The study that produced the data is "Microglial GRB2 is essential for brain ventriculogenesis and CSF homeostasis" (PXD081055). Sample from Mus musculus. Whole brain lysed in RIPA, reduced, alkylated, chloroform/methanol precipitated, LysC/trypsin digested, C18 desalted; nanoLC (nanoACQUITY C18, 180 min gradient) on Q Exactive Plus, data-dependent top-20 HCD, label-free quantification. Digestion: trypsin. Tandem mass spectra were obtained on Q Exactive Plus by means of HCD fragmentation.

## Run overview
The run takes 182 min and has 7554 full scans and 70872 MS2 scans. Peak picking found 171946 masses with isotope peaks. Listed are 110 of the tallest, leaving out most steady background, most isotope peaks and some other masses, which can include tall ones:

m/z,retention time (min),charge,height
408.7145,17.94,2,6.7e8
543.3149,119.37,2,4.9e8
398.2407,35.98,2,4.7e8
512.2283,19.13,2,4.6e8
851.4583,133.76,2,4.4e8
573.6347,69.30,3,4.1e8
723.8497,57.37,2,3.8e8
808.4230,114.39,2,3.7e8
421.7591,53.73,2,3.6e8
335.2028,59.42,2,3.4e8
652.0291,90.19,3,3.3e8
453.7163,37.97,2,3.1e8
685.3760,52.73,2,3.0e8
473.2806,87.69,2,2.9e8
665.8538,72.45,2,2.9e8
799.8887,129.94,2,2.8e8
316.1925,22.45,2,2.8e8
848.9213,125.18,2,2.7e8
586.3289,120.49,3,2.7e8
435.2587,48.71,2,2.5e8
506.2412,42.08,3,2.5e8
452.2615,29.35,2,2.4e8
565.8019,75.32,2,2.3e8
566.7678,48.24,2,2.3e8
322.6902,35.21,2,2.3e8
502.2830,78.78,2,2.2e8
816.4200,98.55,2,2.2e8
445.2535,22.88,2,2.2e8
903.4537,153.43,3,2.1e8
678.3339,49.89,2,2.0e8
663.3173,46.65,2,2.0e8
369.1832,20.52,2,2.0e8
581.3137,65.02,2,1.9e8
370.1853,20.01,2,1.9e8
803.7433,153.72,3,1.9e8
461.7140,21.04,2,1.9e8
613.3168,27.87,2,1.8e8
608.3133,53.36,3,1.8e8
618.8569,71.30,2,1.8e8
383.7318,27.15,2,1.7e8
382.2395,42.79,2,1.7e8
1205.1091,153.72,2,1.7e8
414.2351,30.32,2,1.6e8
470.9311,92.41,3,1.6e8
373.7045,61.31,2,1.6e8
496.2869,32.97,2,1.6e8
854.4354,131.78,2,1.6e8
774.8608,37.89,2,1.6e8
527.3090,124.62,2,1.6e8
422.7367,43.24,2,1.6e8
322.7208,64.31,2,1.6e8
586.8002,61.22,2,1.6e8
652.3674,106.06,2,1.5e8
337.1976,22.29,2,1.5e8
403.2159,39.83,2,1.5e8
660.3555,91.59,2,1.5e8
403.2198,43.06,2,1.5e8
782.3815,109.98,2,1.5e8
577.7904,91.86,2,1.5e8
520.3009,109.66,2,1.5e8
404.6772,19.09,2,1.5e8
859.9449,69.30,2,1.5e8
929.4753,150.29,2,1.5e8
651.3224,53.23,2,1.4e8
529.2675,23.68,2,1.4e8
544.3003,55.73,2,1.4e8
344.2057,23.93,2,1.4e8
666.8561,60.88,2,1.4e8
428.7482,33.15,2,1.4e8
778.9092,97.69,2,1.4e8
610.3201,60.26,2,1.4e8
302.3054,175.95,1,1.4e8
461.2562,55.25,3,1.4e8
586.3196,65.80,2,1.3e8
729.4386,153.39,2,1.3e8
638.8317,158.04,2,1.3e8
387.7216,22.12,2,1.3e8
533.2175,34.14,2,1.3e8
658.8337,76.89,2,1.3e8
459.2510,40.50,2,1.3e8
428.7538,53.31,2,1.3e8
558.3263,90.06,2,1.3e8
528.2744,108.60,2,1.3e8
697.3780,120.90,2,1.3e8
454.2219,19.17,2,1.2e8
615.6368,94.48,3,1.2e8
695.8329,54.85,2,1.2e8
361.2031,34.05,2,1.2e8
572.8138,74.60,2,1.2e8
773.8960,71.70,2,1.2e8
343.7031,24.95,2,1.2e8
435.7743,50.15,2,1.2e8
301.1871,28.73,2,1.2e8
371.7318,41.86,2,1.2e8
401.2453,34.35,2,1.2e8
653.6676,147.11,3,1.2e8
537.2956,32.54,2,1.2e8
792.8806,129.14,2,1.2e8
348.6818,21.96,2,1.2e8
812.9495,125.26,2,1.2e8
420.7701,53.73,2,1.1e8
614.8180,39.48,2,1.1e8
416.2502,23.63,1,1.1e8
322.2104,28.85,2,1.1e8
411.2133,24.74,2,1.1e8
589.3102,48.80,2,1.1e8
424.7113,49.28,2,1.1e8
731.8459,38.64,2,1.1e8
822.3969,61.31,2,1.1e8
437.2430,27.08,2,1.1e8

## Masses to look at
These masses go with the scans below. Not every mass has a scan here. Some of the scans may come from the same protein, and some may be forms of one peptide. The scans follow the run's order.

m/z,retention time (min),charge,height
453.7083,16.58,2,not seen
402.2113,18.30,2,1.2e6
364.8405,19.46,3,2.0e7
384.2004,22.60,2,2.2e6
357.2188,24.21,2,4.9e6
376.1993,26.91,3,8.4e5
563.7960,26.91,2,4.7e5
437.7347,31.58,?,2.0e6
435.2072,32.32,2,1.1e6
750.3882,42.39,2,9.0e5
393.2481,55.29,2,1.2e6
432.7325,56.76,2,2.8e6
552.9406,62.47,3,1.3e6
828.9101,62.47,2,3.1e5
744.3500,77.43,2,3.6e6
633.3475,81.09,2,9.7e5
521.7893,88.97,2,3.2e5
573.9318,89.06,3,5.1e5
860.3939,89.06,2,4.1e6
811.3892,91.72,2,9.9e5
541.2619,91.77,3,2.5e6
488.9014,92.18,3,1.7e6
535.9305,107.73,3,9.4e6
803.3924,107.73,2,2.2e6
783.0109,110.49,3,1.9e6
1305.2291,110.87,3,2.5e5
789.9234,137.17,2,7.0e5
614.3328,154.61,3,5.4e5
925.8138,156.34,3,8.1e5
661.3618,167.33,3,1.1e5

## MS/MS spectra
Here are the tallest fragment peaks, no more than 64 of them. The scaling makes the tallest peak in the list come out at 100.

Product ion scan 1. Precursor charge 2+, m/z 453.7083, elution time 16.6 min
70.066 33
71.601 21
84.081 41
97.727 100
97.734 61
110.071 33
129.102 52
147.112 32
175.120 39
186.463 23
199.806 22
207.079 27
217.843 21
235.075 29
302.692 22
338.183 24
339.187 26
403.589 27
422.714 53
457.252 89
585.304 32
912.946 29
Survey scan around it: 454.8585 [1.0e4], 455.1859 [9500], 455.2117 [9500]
Matched peaks: [(175.120, "y1"), (457.252, "y4"), (585.304, "y6"), (235.075, "b2"), (207.079, "a2"), (70.066, "P immonium")]
Rank 1: M(ox)SSGAPQGR 98%
Source protein: Nuclear mitotic apparatus protein 1 (Numa1, E9Q7G0)

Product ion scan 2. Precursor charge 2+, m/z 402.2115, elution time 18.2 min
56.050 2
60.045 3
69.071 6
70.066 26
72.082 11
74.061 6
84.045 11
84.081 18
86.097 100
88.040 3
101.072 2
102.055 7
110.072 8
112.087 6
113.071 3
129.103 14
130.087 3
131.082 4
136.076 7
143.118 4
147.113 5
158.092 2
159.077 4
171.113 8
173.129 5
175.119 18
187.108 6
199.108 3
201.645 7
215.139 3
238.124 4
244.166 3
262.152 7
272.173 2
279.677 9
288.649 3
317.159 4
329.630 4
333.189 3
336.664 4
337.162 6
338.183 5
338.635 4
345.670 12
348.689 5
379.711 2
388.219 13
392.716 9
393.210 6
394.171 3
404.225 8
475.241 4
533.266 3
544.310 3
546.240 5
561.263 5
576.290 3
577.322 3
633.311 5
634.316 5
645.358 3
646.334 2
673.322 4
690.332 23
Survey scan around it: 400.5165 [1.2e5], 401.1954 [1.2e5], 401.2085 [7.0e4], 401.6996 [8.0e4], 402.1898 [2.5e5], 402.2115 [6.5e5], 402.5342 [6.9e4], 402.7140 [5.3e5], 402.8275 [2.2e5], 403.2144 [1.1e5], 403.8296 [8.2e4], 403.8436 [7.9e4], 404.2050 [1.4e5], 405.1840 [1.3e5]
Matched peaks: [(175.119, "y1"), (338.183, "y2"), (475.241, "y3"), (576.290, "y4"), (288.649, "y4 2+"), (633.311, "y5"), (317.159, "y5 2+"), (690.332, "y6"), (345.670, "y6 2+"), (171.113, "b2"), (158.092, "y1-NH3"), (336.664, "y6-H2O 2+"), (143.118, "a2"), (393.210, "prec-H2O 2+"), (131.082, "int GT-CO"), (159.077, "int GT"), (74.061, "T immonium"), (86.097, "L/I immonium"), (110.072, "H immonium"), (112.087, "R-NH3 immonium"), (136.076, "Y immonium")]
Rank 1: IGGTHYR 99%
Source protein: Plasma membrane calcium-transporting ATPase 4 (Atp2b4, Q6Q477)

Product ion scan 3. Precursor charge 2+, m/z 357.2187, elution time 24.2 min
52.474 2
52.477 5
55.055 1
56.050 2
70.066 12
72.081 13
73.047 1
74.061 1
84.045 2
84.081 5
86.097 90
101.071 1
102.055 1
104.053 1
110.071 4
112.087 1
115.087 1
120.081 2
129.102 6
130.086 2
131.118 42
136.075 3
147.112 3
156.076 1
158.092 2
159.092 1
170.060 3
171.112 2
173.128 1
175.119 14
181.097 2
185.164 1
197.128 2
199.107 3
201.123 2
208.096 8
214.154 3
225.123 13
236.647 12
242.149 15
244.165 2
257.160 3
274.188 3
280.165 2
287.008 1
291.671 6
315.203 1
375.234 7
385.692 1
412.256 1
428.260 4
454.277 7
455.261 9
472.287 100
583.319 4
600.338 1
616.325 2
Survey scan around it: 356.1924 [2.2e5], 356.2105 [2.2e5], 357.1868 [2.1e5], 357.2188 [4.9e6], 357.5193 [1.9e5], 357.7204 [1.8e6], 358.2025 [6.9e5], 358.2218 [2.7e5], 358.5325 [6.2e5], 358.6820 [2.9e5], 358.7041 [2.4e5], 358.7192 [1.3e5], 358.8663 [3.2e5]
Matched peaks: [(175.119, "y1"), (375.234, "y3"), (472.287, "y4"), (236.647, "y4 2+"), (171.112, "b2"), (242.149, "b3"), (158.092, "y1-NH3"), (454.277, "y4-H2O"), (455.261, "y4-NH3"), (583.319, "y6-NH3"), (291.671, "y6-H2O 2+"), (214.154, "a3"), (173.128, "int SL-CO"), (201.123, "int SL"), (70.066, "P immonium"), (86.097, "L/I immonium"), (112.087, "R-NH3 immonium")]
Rank 1: LGAPSLR 65%
Source protein: non-specific serine/threonine protein kinase (Mast2, A0A668KL31), if the peptide is right

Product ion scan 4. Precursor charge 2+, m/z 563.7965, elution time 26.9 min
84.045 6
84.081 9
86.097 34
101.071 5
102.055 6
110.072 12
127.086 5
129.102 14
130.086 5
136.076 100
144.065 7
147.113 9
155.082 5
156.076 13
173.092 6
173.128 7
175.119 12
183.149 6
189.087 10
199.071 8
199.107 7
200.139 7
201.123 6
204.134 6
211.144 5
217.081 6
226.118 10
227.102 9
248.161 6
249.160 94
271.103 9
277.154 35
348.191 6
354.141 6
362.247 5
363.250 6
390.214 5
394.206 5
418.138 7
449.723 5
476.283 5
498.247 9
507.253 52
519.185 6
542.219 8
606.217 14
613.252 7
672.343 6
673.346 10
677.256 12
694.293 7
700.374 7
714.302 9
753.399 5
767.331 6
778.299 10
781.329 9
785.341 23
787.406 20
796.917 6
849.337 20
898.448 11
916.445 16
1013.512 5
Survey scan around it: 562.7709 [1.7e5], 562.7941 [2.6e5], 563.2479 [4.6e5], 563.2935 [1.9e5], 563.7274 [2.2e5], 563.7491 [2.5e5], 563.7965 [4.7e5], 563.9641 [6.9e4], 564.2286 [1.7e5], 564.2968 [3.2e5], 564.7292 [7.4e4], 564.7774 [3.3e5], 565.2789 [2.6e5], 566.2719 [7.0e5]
Matched peaks: [(175.119, "y1"), (476.283, "y4"), (700.374, "y6"), (787.406, "y7"), (394.206, "y7 2+"), (916.445, "y8"), (507.253, "y9 2+"), (211.144, "b2"), (449.723, "y8-H2O 2+"), (498.247, "y9-H2O 2+"), (183.149, "a2"), (84.045, "E-H2O immonium"), (86.097, "L/I immonium"), (102.055, "E immonium"), (110.072, "H immonium")]
Rank 1: LPESSHTSLR 99%
Source protein: Tubulin-specific chaperone D (Tbcd, Q8BYA0)

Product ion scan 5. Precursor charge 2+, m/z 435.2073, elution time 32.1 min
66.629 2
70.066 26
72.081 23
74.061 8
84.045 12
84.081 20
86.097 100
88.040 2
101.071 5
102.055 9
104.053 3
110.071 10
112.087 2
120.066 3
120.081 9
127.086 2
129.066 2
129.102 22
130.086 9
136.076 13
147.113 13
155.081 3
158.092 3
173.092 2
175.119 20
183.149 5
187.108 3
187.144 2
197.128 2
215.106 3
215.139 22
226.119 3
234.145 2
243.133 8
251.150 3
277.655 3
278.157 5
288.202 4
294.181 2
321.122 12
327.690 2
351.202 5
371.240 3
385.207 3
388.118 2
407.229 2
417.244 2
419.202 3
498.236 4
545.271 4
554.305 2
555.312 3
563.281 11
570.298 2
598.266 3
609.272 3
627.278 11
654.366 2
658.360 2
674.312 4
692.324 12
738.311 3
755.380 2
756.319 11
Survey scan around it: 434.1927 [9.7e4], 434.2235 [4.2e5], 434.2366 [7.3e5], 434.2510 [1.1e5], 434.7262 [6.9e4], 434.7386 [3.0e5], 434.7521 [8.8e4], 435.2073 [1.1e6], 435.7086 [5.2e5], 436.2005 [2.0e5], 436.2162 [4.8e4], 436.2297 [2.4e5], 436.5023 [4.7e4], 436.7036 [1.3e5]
Matched peaks: [(147.113, "y1"), (294.181, "y2"), (351.202, "y3"), (498.236, "y4"), (627.278, "y5"), (756.319, "y6"), (243.133, "b2"), (129.102, "y1-H2O"), (130.086, "y1-NH3"), (563.281, "y5-CH4SO"), (609.272, "y5-H2O"), (692.324, "y6-CH4SO"), (738.311, "y6-H2O"), (215.139, "a2"), (84.045, "E-H2O immonium"), (84.081, "K-NH3 immonium"), (86.097, "L/I immonium"), (102.055, "E immonium"), (104.053, "M immonium"), (120.081, "F immonium")]
Rank 1: LEEM(ox)GFK 98%
Source protein: Septin-11 (Septin11, Q8C1B7) (or a close relative)

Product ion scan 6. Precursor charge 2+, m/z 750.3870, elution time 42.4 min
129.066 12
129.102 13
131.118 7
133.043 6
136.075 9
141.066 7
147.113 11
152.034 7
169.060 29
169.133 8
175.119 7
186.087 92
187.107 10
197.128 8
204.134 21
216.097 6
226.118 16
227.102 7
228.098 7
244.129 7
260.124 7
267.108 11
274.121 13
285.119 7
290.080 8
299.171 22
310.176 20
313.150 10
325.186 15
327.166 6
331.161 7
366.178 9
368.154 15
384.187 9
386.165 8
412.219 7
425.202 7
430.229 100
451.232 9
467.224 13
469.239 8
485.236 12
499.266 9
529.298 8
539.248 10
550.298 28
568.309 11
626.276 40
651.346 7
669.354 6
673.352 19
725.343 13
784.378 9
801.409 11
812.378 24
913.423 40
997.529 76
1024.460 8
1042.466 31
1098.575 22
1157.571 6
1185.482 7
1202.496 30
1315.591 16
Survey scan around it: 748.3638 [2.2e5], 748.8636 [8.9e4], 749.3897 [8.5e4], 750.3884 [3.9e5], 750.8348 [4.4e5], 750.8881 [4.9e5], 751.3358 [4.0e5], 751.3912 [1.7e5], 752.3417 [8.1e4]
Matched peaks: [(147.113, "y1"), (204.134, "y2"), (430.229, "y4"), (529.298, "y5"), (673.352, "y7"), (801.409, "y8"), (997.529, "y10"), (499.266, "y10 2+"), (1098.575, "y11"), (244.129, "b3"), (331.161, "b4"), (129.102, "y1-H2O"), (187.107, "y2-NH3"), (412.219, "y4-H2O"), (784.378, "y8-NH3"), (669.354, "y14-H2O 2+"), (226.118, "b3-H2O"), (313.150, "b4-H2O"), (384.187, "b5-H2O"), (485.236, "b6-H2O"), (260.124, "int SAT"), (325.186, "int PVQ"), (469.239, "int PVQGS"), (568.309, "int PVQGSV")]
Rank 1: GSVSATPVQGSVPEGK 99%
Source protein: Arf-GAP domain and FG repeat-containing protein 2 (Agfg2, Q80WC7)

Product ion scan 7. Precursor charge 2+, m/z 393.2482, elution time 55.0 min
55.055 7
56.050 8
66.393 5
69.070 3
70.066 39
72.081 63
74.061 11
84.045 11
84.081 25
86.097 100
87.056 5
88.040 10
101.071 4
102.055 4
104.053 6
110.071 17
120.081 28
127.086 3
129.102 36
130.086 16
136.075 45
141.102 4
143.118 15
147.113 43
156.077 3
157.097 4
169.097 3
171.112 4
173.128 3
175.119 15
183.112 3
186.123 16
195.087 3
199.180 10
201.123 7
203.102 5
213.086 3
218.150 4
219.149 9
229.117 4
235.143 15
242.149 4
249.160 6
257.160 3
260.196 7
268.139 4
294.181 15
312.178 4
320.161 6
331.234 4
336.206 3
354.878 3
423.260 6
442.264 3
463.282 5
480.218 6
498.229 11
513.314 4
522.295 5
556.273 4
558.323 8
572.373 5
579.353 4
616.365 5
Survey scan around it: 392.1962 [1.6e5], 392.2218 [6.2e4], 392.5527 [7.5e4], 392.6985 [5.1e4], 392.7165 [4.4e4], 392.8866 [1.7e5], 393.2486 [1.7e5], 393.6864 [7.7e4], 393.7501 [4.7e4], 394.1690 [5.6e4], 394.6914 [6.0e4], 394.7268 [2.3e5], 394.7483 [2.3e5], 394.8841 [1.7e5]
Matched peaks: [(147.113, "y1"), (218.150, "y2"), (331.234, "y3"), (572.373, "y5"), (129.102, "y1-H2O"), (130.086, "y1-NH3"), (201.123, "y2-NH3"), (442.264, "y4-NH3"), (87.056, "a1"), (186.123, "a2"), (72.081, "V immonium"), (84.045, "Q-NH3 immonium"), (84.081, "K-NH3 immonium"), (86.097, "L/I immonium"), (101.071, "Q immonium")]
Rank 1: NVLQLAK 45%; or NVLQIAK 45%
Leucine and isoleucine cannot be told apart here.
Source protein: Ganglioside-induced differentiation-associated protein 2 (Gdap2, Q9DBL2)

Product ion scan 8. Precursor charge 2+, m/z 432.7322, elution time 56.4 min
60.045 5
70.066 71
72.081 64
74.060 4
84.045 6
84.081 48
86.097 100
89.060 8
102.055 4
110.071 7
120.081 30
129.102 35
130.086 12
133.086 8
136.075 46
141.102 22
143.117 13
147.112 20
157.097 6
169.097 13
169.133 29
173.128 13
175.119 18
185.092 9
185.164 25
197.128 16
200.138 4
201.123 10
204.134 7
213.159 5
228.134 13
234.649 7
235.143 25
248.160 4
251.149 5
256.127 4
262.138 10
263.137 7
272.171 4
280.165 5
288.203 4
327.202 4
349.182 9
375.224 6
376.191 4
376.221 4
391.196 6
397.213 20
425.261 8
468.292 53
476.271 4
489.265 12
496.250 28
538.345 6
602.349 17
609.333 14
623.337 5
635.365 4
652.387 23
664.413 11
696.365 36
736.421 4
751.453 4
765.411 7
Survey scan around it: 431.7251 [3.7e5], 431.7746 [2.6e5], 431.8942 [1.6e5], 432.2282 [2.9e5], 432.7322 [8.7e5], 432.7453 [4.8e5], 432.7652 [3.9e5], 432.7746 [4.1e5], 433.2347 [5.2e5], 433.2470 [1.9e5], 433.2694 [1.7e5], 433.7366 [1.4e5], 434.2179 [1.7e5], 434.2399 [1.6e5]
Matched peaks: [(175.119, "y1"), (349.182, "y3"), (496.250, "y4"), (609.333, "y5"), (696.365, "y6"), (397.213, "y7 2+"), (169.097, "b2"), (256.127, "b3"), (141.102, "a2"), (228.134, "a3"), (60.045, "S immonium"), (70.066, "P immonium"), (86.097, "L/I immonium"), (120.081, "F immonium")]
Rank 1: APSLFSSR 99%
Source protein: Diacylglycerol kinase epsilon (Dgke, Q9R1C6)

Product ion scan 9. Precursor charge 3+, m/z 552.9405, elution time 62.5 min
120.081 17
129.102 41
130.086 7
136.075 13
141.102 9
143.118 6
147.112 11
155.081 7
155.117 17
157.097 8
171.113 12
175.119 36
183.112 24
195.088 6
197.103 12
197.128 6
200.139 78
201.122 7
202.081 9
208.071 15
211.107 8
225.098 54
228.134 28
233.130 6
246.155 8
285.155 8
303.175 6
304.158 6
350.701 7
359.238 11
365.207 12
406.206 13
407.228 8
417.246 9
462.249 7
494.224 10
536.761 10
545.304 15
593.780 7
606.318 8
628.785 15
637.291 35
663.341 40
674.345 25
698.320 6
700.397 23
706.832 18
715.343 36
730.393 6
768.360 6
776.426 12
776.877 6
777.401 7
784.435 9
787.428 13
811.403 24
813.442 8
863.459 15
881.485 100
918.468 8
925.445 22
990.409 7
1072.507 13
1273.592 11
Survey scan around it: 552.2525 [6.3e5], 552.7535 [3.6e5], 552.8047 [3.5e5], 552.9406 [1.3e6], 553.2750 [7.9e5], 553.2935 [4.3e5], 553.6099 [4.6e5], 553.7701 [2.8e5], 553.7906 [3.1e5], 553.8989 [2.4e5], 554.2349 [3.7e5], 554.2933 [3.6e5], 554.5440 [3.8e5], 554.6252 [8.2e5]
Matched peaks: [(175.119, "y1"), (304.158, "y2"), (417.246, "y3"), (545.304, "y4"), (674.345, "y5"), (811.403, "y6"), (406.206, "y6 2+"), (925.445, "y7"), (1072.507, "y8"), (536.761, "y8 2+"), (593.780, "y9 2+"), (1273.592, "y10"), (637.291, "y10 2+"), (715.343, "y12 2+"), (228.134, "b2"), (285.155, "b3"), (628.785, "y10-NH3 2+"), (706.832, "y12-NH3 2+"), (211.107, "b2-NH3"), (200.139, "a2"), (129.102, "int GV-CO"), (143.118, "int LG-CO"), (157.097, "int GV"), (171.113, "int LG"), (202.081, "int SN"), (120.081, "F immonium")]
Rank 1: NLGVSNFNHEQLER 99%
Source protein: 1,5-anhydro-D-fructose reductase (Akr1e2, Q9DCT1)

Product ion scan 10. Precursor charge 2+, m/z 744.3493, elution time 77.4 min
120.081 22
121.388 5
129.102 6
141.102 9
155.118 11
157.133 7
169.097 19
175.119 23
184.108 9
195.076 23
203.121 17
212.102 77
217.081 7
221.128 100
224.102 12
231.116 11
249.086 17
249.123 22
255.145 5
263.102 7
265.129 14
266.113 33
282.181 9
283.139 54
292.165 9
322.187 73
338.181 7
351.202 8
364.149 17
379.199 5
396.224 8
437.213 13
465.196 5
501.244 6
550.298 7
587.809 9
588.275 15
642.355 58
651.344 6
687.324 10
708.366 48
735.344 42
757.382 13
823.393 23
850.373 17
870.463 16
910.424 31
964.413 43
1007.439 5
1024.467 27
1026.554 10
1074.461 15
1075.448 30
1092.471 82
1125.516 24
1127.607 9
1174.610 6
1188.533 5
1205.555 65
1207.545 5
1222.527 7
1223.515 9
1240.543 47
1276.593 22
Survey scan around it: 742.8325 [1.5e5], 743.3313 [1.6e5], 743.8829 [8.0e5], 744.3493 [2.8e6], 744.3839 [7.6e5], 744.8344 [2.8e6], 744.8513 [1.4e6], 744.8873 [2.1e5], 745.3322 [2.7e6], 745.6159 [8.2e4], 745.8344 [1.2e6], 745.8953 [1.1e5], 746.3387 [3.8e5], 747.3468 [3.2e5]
Matched peaks: [(175.119, "y1"), (338.181, "y2"), (501.244, "y3"), (588.275, "y4"), (735.344, "y5"), (850.373, "y6"), (964.413, "y7"), (1092.471, "y8"), (1205.555, "y9"), (1276.593, "y10"), (687.324, "y11 2+"), (212.102, "b2"), (283.139, "b3"), (396.224, "b4"), (1074.461, "y8-H2O"), (1075.448, "y8-NH3"), (1188.533, "y9-NH3"), (195.076, "b2-NH3"), (265.129, "b3-H2O"), (266.113, "b3-NH3"), (379.199, "b4-NH3"), (184.108, "a2"), (255.145, "a3"), (141.102, "int PA-CO"), (169.097, "int PA"), (263.102, "int DF"), (282.181, "int PAI"), (120.081, "F immonium")]
Rank 1: NPAIQNDFSYYR 99%
Source protein: CYFIP-related Rac1 interactor B (Cyrib, Q921M7) (or a close relative)
Likely also present: TFDTNSDGTIDFR, 2+, precursor 744.83. Ions: b2 249.123, y2 322.187, b3 364.149, y3 437.213, b4 465.196, y4 550.298, y5 651.344, y6 708.366, y7 823.393, y8 910.424, y9 1024.467, y10 1125.516, y11 1240.543

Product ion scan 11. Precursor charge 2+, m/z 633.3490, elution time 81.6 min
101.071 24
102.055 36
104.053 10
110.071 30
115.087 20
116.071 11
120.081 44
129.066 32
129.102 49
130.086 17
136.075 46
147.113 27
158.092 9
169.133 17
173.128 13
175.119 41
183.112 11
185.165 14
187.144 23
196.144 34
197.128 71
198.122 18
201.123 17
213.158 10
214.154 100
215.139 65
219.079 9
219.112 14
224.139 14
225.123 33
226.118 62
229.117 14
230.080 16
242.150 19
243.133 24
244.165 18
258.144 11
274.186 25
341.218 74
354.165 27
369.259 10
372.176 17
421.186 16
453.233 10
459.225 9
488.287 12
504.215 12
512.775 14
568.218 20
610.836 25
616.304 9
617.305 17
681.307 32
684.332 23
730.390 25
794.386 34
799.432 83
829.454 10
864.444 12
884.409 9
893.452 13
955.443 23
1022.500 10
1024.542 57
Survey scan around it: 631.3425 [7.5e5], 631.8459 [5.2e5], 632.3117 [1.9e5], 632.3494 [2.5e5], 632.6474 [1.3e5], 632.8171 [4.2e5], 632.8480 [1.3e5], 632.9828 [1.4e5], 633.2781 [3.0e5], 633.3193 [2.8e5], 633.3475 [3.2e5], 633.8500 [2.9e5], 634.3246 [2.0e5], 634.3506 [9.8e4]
Matched peaks: [(147.113, "y1"), (244.165, "y2"), (341.218, "y3"), (488.287, "y4"), (799.432, "y7"), (1024.542, "y9"), (512.775, "y9 2+"), (242.150, "b2"), (129.102, "y1-H2O"), (130.086, "y1-NH3"), (224.139, "b2-H2O"), (225.123, "b2-NH3"), (101.071, "a1"), (214.154, "a2"), (459.225, "int PDVF"), (684.332, "int PQPDVF"), (120.081, "F immonium")]
Rank 1: QIPQPDVFPPK 99%
Source protein: Plasma membrane calcium-transporting ATPase 4 (Atp2b4, Q6Q477)
Likely also present: ELEVLLM(ox)C(cam)NK, 2+, precursor 632.82. Ions: b2 243.133, b3 372.176, y3 421.186, y4 568.218, y5 681.307, y6 794.386, y7 893.452, y8 1022.500

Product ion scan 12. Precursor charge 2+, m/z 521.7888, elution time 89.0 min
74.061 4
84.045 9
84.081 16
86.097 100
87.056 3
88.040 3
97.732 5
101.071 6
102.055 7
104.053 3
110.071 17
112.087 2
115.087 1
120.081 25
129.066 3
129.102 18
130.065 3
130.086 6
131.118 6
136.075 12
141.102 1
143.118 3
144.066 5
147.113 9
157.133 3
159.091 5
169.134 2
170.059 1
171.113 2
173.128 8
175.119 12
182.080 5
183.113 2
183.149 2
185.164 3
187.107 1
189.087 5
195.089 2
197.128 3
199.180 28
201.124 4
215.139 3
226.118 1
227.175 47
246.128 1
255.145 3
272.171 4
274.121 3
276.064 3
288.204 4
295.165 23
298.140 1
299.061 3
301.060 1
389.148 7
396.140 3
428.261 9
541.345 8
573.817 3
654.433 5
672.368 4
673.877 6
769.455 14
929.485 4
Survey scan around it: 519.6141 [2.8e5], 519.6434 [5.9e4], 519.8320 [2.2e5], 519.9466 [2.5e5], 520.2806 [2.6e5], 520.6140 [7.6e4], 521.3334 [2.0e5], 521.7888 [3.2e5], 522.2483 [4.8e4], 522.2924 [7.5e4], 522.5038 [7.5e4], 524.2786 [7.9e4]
Matched peaks: [(175.119, "y1"), (272.171, "y2"), (428.261, "y4"), (541.345, "y5"), (654.433, "y6"), (769.455, "y7"), (929.485, "y8"), (274.121, "b2"), (389.148, "b3"), (255.145, "y2-NH3"), (246.128, "a2"), (86.097, "L/I immonium"), (88.040, "D immonium"), (112.087, "R-NH3 immonium")]
Rank 1: LC(cam)DLLGVPR 99%
Source protein: Tubulin-specific chaperone D (Tbcd, Q8BYA0)

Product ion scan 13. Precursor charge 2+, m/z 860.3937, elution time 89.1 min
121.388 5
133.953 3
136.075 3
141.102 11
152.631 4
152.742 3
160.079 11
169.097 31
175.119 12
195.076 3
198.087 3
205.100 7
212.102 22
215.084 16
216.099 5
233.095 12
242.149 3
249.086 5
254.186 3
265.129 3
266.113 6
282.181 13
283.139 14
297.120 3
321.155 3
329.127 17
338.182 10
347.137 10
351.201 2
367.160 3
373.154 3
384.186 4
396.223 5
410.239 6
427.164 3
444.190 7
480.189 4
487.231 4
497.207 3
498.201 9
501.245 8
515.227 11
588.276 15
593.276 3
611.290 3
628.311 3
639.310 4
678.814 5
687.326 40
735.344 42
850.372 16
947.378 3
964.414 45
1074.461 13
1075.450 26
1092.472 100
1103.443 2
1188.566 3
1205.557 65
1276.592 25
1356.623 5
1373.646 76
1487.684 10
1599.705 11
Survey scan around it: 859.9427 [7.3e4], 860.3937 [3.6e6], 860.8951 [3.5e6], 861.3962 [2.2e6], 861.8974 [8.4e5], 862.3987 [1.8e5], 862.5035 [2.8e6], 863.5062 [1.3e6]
Relative to scan 10, this peptide measures about 232.09 Da heavier. The peaks in common include scan 10's y4, y5, y6, y7, y8, y9, y10 and y11 2+. Moved by the same mass: scan 10's b2 to 444.190 (b4 here), b3 to 515.227 (b5 here), b4 to 628.311 (b6 here).
Matched peaks: [(175.119, "y1"), (338.182, "y2"), (501.245, "y3"), (588.276, "y4"), (735.344, "y5"), (850.372, "y6"), (964.414, "y7"), (1092.472, "y8"), (1205.557, "y9"), (1276.592, "y10"), (1373.646, "y11"), (687.326, "y11 2+"), (1487.684, "y12"), (233.095, "b2"), (347.137, "b3"), (444.190, "b4"), (515.227, "b5"), (628.311, "b6"), (321.155, "y2-NH3"), (947.378, "y7-NH3"), (1074.461, "y8-H2O"), (1075.450, "y8-NH3"), (1356.623, "y11-NH3"), (678.814, "y11-NH3 2+"), (215.084, "b2-H2O"), (329.127, "b3-H2O"), (427.164, "b4-NH3"), (498.201, "b5-NH3"), (611.290, "b6-NH3"), (205.100, "a2"), (487.231, "a5"), (141.102, "int PA-CO"), (169.097, "int PA"), (198.087, "int TN-H2O"), (212.102, "int NP"), (216.099, "int TN"), (242.149, "int IQ"), (282.181, "int PAI"), (283.139, "int NPA"), (384.186, "int TNPA"), (396.223, "int NPAI"), (410.239, "int PAIQ"), (639.310, "int PAIQND"), (136.075, "Y immonium")]
Rank 1: MTNPAIQNDFSYYR 99%
Source protein: CYFIP-related Rac1 interactor B (Cyrib, Q921M7)

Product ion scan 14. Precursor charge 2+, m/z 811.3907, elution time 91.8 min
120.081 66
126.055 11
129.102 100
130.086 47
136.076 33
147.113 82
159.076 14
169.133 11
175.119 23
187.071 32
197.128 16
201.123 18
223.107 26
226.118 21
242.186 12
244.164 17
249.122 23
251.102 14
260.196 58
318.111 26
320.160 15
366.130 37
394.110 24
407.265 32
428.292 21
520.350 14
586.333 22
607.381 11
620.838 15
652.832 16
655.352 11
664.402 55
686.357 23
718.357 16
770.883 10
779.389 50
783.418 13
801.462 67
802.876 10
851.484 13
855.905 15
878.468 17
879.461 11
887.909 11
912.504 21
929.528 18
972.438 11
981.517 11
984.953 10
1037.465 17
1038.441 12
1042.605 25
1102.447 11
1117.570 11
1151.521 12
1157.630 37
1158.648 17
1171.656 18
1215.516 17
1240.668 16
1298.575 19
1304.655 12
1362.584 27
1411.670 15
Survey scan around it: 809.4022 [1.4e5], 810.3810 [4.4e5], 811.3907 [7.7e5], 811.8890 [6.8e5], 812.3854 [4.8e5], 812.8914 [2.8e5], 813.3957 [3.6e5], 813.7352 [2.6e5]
Matched peaks: [(147.113, "y1"), (260.196, "y2"), (407.265, "y3"), (520.350, "y4"), (607.381, "y5"), (664.402, "y6"), (801.462, "y7"), (929.528, "y8"), (1042.605, "y9"), (1157.630, "y10"), (1304.655, "y11"), (652.832, "y11 2+"), (718.357, "y12 2+"), (187.071, "b2"), (318.111, "b3"), (1215.516, "b11"), (1362.584, "b12"), (129.102, "y1-H2O"), (130.086, "y1-NH3"), (242.186, "y2-H2O"), (912.504, "y8-NH3"), (1240.668, "y11-CH4SO"), (620.838, "y11-CH4SO 2+"), (686.357, "y12-CH4SO 2+"), (1151.521, "b11-CH4SO"), (1298.575, "b12-CH4SO"), (1411.670, "b13-CH4SO"), (159.076, "a2"), (779.389, "prec-CH4SO 2+"), (802.876, "prec-NH3 2+"), (201.123, "int SL"), (394.110, "int MM(ox)D"), (120.081, "F immonium")]
Rank 1: GEMM(ox)DLQHGSLFLK 99%
Source protein: L-lactate dehydrogenase A chain (Ldha, P06151)

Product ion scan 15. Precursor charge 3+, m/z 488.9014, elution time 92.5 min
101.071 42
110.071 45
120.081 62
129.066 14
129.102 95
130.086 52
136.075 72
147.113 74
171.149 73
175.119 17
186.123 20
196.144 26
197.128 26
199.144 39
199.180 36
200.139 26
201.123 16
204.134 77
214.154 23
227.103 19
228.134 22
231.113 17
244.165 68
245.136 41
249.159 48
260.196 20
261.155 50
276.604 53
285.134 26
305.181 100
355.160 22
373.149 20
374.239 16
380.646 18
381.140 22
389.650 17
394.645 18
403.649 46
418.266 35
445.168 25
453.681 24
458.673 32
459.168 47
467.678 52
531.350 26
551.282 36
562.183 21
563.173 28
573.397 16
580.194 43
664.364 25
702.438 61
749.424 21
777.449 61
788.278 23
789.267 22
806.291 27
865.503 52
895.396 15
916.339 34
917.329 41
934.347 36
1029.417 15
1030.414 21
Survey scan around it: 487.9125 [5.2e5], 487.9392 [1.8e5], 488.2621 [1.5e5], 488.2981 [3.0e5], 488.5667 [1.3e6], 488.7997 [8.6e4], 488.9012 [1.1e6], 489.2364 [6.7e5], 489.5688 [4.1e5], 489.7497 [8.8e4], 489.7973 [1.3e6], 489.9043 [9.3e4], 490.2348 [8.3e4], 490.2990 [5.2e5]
Matched peaks: -
Rank 1: unassigned

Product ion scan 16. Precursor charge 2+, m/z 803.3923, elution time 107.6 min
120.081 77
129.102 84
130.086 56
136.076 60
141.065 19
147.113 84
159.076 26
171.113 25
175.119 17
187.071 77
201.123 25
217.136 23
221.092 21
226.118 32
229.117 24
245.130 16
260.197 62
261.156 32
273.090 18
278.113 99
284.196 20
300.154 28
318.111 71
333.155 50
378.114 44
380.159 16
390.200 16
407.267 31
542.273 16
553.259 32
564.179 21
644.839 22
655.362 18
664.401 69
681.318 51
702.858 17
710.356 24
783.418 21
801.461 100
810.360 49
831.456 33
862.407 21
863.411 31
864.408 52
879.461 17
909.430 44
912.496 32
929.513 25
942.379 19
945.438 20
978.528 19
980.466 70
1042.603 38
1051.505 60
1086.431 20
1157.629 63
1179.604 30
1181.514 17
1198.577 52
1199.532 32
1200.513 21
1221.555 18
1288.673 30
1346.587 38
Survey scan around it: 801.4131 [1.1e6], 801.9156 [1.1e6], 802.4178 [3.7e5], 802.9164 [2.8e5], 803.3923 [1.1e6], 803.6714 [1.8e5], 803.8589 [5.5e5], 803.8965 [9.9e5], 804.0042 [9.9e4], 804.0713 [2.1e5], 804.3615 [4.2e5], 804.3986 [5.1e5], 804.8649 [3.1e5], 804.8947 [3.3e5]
Compared with scan 14, this peptide measures about 16.00 Da lighter. Recurring here: scan 14's y1, y2, y3, y6, y7, y8, y9 and y10. Moved by the same mass, divided by the ion's charge: that scan's b12 to 1346.587, y11 to 1288.673, y11 2+ to 644.839, y12 2+ to 710.356.
Matched peaks: [(147.113, "y1"), (260.197, "y2"), (407.267, "y3"), (664.401, "y6"), (801.461, "y7"), (929.513, "y8"), (1042.603, "y9"), (1157.629, "y10"), (1288.673, "y11"), (644.839, "y11 2+"), (710.356, "y12 2+"), (187.071, "b2"), (318.111, "b3"), (564.179, "b5"), (942.379, "b8"), (1086.431, "b10"), (1346.587, "b12"), (129.102, "y1-H2O"), (130.086, "y1-NH3"), (912.496, "y8-NH3"), (1181.514, "b11-H2O"), (159.076, "a2"), (201.123, "int SL"), (229.117, "int DL"), (378.114, "int MMD"), (120.081, "F immonium")]
Rank 1: GEMMDLQHGSLFLK 99%
Source protein: L-lactate dehydrogenase A chain (Ldha, P06151)
Likely also present: YGGMFAAVEGAYENK, 2+, precursor 803.86. Ions: b2 221.092, y2 261.156, b3 278.113, y3 390.200, y4 553.259, y6 681.318, y7 810.360, y8 909.430, y9 980.466, y10 1051.505, y11 1198.577

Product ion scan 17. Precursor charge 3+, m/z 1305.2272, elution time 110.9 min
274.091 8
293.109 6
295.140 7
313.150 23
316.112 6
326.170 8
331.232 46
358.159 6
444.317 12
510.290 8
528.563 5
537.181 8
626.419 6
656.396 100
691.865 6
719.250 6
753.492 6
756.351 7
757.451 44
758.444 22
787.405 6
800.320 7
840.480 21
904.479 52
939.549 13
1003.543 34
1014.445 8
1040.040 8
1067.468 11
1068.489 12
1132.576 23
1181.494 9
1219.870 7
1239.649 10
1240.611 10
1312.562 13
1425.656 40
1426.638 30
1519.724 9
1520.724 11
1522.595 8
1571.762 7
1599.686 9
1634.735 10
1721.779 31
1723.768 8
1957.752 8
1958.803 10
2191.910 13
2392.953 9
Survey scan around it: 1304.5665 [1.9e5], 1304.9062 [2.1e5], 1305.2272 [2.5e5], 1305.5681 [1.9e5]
Matched peaks: [(331.232, "y3"), (444.317, "y4"), (656.396, "y6"), (757.451, "y7"), (904.479, "y8"), (1003.543, "y9"), (1132.576, "y10"), (1519.724, "y14"), (1634.735, "y15"), (1721.779, "y16"), (358.159, "b3"), (1067.468, "b9"), (1312.562, "b11"), (1425.656, "b12"), (2392.953, "b21"), (840.480, "y8-CH4SO"), (939.549, "y9-CH4SO"), (1239.649, "y12-CH4SO"), (295.140, "int PNT-H2O"), (313.150, "int PNT"), (316.112, "int EDA"), (326.170, "int PDI"), (510.290, "int PDILA"), (756.351, "int PYHNMI"), (1520.724, "y14 13C")]
Rank 1: IDEPNTPYHNMIGDDEDAYSDSEGNEVM(ox)TPDILAK picked at isotope +2 75%; or IDEPNTPYHN(deam)MIGDDEDAYSDSEGNEVM(ox)TPDILAK picked at isotope +1 10%
Either deamidation, or the instrument picked a heavier isotope.
Source protein: Protein phosphatase inhibitor 2 (Ppp1r2, Q9DCL8)

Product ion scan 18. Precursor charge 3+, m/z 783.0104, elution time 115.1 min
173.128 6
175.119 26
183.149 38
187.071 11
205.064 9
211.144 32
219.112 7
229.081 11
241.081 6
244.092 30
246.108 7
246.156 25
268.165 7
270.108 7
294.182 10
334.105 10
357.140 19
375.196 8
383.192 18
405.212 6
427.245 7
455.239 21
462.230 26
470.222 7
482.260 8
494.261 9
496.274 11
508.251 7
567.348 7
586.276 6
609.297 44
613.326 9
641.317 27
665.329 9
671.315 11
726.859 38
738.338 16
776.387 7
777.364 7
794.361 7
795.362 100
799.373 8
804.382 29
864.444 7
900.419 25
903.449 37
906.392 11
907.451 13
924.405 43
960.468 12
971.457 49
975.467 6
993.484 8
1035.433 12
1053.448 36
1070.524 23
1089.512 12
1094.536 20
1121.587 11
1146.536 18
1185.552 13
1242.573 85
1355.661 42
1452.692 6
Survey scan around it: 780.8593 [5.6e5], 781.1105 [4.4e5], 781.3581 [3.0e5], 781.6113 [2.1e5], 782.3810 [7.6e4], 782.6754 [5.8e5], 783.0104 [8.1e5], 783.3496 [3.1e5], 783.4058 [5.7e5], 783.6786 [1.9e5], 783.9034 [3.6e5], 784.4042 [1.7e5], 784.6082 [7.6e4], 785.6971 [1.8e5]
Matched peaks: -
Rank 1: not identified

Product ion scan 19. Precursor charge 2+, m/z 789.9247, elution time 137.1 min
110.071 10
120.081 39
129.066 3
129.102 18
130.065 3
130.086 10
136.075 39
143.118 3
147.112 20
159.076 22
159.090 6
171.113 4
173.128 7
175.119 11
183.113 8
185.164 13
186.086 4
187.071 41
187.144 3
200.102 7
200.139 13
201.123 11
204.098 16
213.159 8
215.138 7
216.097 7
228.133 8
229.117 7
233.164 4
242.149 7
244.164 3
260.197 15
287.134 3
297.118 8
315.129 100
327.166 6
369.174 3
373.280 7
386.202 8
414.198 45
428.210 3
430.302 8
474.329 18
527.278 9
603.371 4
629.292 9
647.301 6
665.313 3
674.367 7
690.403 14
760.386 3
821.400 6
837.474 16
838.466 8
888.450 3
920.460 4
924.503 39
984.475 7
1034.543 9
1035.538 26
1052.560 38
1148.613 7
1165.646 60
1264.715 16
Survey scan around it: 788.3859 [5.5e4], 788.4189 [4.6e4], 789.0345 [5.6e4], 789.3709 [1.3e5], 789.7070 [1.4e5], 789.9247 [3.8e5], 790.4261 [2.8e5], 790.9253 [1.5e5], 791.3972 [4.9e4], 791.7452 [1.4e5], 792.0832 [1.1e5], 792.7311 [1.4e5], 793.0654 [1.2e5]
Matched peaks: [(147.112, "y1"), (260.197, "y2"), (373.280, "y3"), (474.329, "y4"), (603.371, "y5"), (690.403, "y6"), (837.474, "y7"), (924.503, "y8"), (1052.560, "y9"), (1165.646, "y10"), (1264.715, "y11"), (187.071, "b2"), (315.129, "b3"), (414.198, "b4"), (527.278, "b5"), (129.102, "y1-H2O"), (130.086, "y1-NH3"), (1034.543, "y9-H2O"), (1035.538, "y9-NH3"), (1148.613, "y10-NH3"), (297.118, "b3-H2O"), (159.076, "a2"), (287.134, "a3"), (386.202, "a4"), (185.164, "int VL-CO"), (187.144, "int TL-CO"), (200.102, "int AQ"), (200.139, "int QV-CO"), (213.159, "int VL"), (215.138, "int TL"), (216.097, "int QS"), (228.133, "int QV"), (242.149, "int LQ"), (120.081, "F immonium")]
Rank 1: DAQVLQSFSETLLK 99%
Source protein: Tubulin-specific chaperone D (Tbcd, Q8BYA0)

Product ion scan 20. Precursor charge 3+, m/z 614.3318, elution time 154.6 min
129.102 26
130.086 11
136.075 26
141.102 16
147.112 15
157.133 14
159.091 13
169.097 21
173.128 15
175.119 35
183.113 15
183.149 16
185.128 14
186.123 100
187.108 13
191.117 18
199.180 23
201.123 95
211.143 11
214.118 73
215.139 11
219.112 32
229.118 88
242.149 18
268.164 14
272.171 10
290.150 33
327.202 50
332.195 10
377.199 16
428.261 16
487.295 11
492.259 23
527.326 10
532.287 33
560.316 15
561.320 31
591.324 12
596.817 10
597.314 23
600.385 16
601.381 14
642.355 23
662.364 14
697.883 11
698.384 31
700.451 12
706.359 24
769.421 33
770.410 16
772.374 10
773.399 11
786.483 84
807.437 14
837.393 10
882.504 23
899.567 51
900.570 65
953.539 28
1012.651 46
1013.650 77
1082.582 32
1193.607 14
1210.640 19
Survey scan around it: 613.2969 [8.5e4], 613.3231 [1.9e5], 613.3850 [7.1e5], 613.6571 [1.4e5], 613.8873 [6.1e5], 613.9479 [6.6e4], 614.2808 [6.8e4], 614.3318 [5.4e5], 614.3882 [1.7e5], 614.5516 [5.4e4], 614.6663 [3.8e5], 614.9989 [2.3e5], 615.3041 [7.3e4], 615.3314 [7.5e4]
Matched peaks: [(147.112, "y1"), (377.199, "y3"), (561.320, "y5"), (698.384, "y6"), (769.421, "y7"), (882.504, "y8"), (953.539, "y9"), (1082.582, "y10"), (1210.640, "y11"), (662.364, "y12 2+"), (697.883, "y13 2+"), (229.118, "b2"), (129.102, "y1-H2O"), (130.086, "y1-NH3"), (1193.607, "y11-NH3"), (596.817, "y11-H2O 2+"), (597.314, "y11-NH3 2+"), (201.123, "a2"), (290.150, "int FAA")]
Rank 1: VEFAALQEALAHALTEK 99%
Source protein: Nuclear mitotic apparatus protein 1 (Numa1, E9Q7G0)
Likely also present: NVLISVLQAIR, 2+, precursor 613.39. Ions: y1 175.119, b2 214.118, b3 327.202, y4 487.295, y5 600.385, y7 786.483, y8 899.567, y9 1012.651

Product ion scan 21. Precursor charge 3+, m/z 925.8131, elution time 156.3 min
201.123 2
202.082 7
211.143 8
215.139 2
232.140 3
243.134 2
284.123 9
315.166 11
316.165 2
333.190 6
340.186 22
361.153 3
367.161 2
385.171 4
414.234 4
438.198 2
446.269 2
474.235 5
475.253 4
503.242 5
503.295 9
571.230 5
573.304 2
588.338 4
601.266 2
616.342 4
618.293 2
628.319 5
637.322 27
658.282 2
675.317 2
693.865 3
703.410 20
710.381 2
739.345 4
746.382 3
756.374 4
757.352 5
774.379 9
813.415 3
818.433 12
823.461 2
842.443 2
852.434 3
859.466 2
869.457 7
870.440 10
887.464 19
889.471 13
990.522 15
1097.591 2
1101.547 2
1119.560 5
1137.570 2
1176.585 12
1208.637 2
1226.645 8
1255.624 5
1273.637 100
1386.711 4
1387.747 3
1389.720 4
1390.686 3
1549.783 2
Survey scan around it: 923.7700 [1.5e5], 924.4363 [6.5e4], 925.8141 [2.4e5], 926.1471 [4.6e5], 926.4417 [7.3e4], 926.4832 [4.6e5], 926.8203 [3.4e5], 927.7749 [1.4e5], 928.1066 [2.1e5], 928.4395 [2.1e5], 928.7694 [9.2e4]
Matched peaks: [(232.140, "y2"), (333.190, "y3"), (446.269, "y4"), (503.295, "y5"), (703.410, "y7"), (818.433, "y8"), (889.471, "y9"), (990.522, "y10"), (1119.560, "y11"), (1176.585, "y12"), (1273.637, "y13"), (637.322, "y13 2+"), (1386.711, "y14"), (693.865, "y14 2+"), (1549.783, "y15"), (202.082, "b2"), (315.166, "b3"), (414.234, "b4"), (618.293, "b6"), (675.317, "b7"), (774.379, "b8"), (887.464, "b9"), (1097.591, "b11"), (1226.645, "b12"), (1389.720, "b13"), (316.165, "y3-NH3"), (1101.547, "y11-H2O"), (1255.624, "y13-H2O"), (628.319, "y13-H2O 2+"), (601.266, "b6-NH3"), (658.282, "b7-NH3"), (710.381, "b8-CH4SO"), (756.374, "b8-H2O"), (757.352, "b8-NH3"), (823.461, "b9-CH4SO"), (869.457, "b9-H2O"), (870.440, "b9-NH3"), (1208.637, "b12-H2O"), (746.382, "a8"), (859.466, "a9"), (201.123, "int SL"), (211.143, "int IP"), (215.139, "int LT"), (243.134, "int LE"), (284.123, "int PGE"), (340.186, "int PLE"), (361.153, "int VGM(ox)G"), (385.171, "int PGET")]
Rank 1: SNLVGM(ox)GVIPLEYLPGETADSLGLTGR 99%
Source protein: Cytoplasmic aconitate hydratase (Aco1, P28271)

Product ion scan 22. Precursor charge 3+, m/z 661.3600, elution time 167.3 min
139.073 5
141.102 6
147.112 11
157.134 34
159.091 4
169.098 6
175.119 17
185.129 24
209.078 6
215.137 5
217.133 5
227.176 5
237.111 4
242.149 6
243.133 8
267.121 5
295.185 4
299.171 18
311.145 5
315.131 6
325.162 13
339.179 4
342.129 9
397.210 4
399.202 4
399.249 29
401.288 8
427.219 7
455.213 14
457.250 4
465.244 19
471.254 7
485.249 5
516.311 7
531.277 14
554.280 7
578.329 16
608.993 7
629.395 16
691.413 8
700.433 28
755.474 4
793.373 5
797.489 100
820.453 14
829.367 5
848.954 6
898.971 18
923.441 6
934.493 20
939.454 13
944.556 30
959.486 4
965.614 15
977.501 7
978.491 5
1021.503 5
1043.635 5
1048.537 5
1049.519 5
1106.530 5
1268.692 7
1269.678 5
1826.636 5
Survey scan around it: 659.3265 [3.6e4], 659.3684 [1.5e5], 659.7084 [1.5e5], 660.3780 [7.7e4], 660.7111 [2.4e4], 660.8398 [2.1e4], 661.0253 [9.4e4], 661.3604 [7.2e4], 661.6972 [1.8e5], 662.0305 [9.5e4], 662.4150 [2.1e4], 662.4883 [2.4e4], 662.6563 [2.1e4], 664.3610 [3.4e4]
Matched peaks: [(175.119, "y1"), (401.288, "y3"), (516.311, "y4"), (629.395, "y5"), (700.433, "y6"), (797.489, "y7"), (399.249, "y7 2+"), (944.556, "y8"), (1043.635, "y9"), (185.129, "b2"), (299.171, "b3"), (485.249, "b4"), (939.454, "b8"), (1021.503, "b9-NH3"), (157.134, "a2"), (141.102, "int PA-CO"), (169.098, "int PA"), (227.176, "int IL"), (342.129, "int PED"), (397.210, "int PALD"), (455.213, "int PEDI"), (554.280, "int PEDIV"), (159.091, "W immonium")]
Rank 1: AINWPEDIVFPALDILR 99%
Source protein: Phospholipase A-2-activating protein (Plaa, P27612)

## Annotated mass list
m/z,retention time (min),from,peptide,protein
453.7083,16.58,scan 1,M(ox)SSGAPQGR,Numa1
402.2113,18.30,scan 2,IGGTHYR,Atp2b4
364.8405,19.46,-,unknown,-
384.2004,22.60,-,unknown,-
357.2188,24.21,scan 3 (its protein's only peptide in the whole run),LGAPSLR (uncertain),"Mast2, if the peptide is right (rests on one peptide)"
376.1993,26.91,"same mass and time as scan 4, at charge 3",LPESSHTSLR,Tbcd
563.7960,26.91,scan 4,LPESSHTSLR,Tbcd
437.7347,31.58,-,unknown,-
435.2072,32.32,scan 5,LEEM(ox)GFK,Septin11 (or a close relative)
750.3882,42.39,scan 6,GSVSATPVQGSVPEGK,Agfg2
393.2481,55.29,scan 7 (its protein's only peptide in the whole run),NVLQLAK (I or L uncertain),Gdap2 (rests on one peptide)
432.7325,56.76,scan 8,APSLFSSR,Dgke
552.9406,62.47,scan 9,NLGVSNFNHEQLER,Akr1e2
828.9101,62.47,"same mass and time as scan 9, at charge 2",NLGVSNFNHEQLER,Akr1e2
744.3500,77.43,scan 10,NPAIQNDFSYYR,Cyrib (or a close relative)
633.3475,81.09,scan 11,QIPQPDVFPPK,Atp2b4
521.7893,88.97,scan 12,LC(cam)DLLGVPR,Tbcd
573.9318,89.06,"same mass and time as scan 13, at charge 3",MTNPAIQNDFSYYR,Cyrib
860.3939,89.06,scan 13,MTNPAIQNDFSYYR,Cyrib
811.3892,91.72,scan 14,GEMM(ox)DLQHGSLFLK,Ldha
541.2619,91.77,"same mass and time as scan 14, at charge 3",GEMM(ox)DLQHGSLFLK,Ldha
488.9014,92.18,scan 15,unknown,-
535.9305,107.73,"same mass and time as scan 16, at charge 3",GEMMDLQHGSLFLK,Ldha
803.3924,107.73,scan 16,GEMMDLQHGSLFLK,Ldha
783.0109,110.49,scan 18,unknown,-
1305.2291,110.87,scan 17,IDEPNTPYHNMIGDDEDAYSDSEGNEVM(ox)TPDILAK picked at isotope +2 (uncertain),Ppp1r2
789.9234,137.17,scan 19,DAQVLQSFSETLLK,Tbcd
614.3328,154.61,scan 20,VEFAALQEALAHALTEK,Numa1
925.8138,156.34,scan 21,SNLVGM(ox)GVIPLEYLPGETADSLGLTGR,Aco1
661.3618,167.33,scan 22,AINWPEDIVFPALDILR,Plaa

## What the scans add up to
- Scans 1 and 20: 2 peptides of Nuclear mitotic apparatus protein 1 (Numa1, E9Q7G0). These scans cover residues 1030-1046 and 1873-1881 of its 2094 residues.
- Scans 2 and 11: 2 peptides of Plasma membrane calcium-transporting ATPase 4 (Atp2b4, Q6Q477). These scans cover residues 483-500 of its 1205 residues.
- Scans 4, 12 and 19: 3 peptides of Tubulin-specific chaperone D (Tbcd, Q8BYA0). These scans cover residues 285-294, 1018-1031 and 1177-1185 of its 1196 residues.
- Scans 10 and 13: 2 peptides of CYFIP-related Rac1 interactor B (Cyrib, Q921M7). These scans cover residues 147-160 of its 324 residues. 1 of the peptides could also come from a close relative.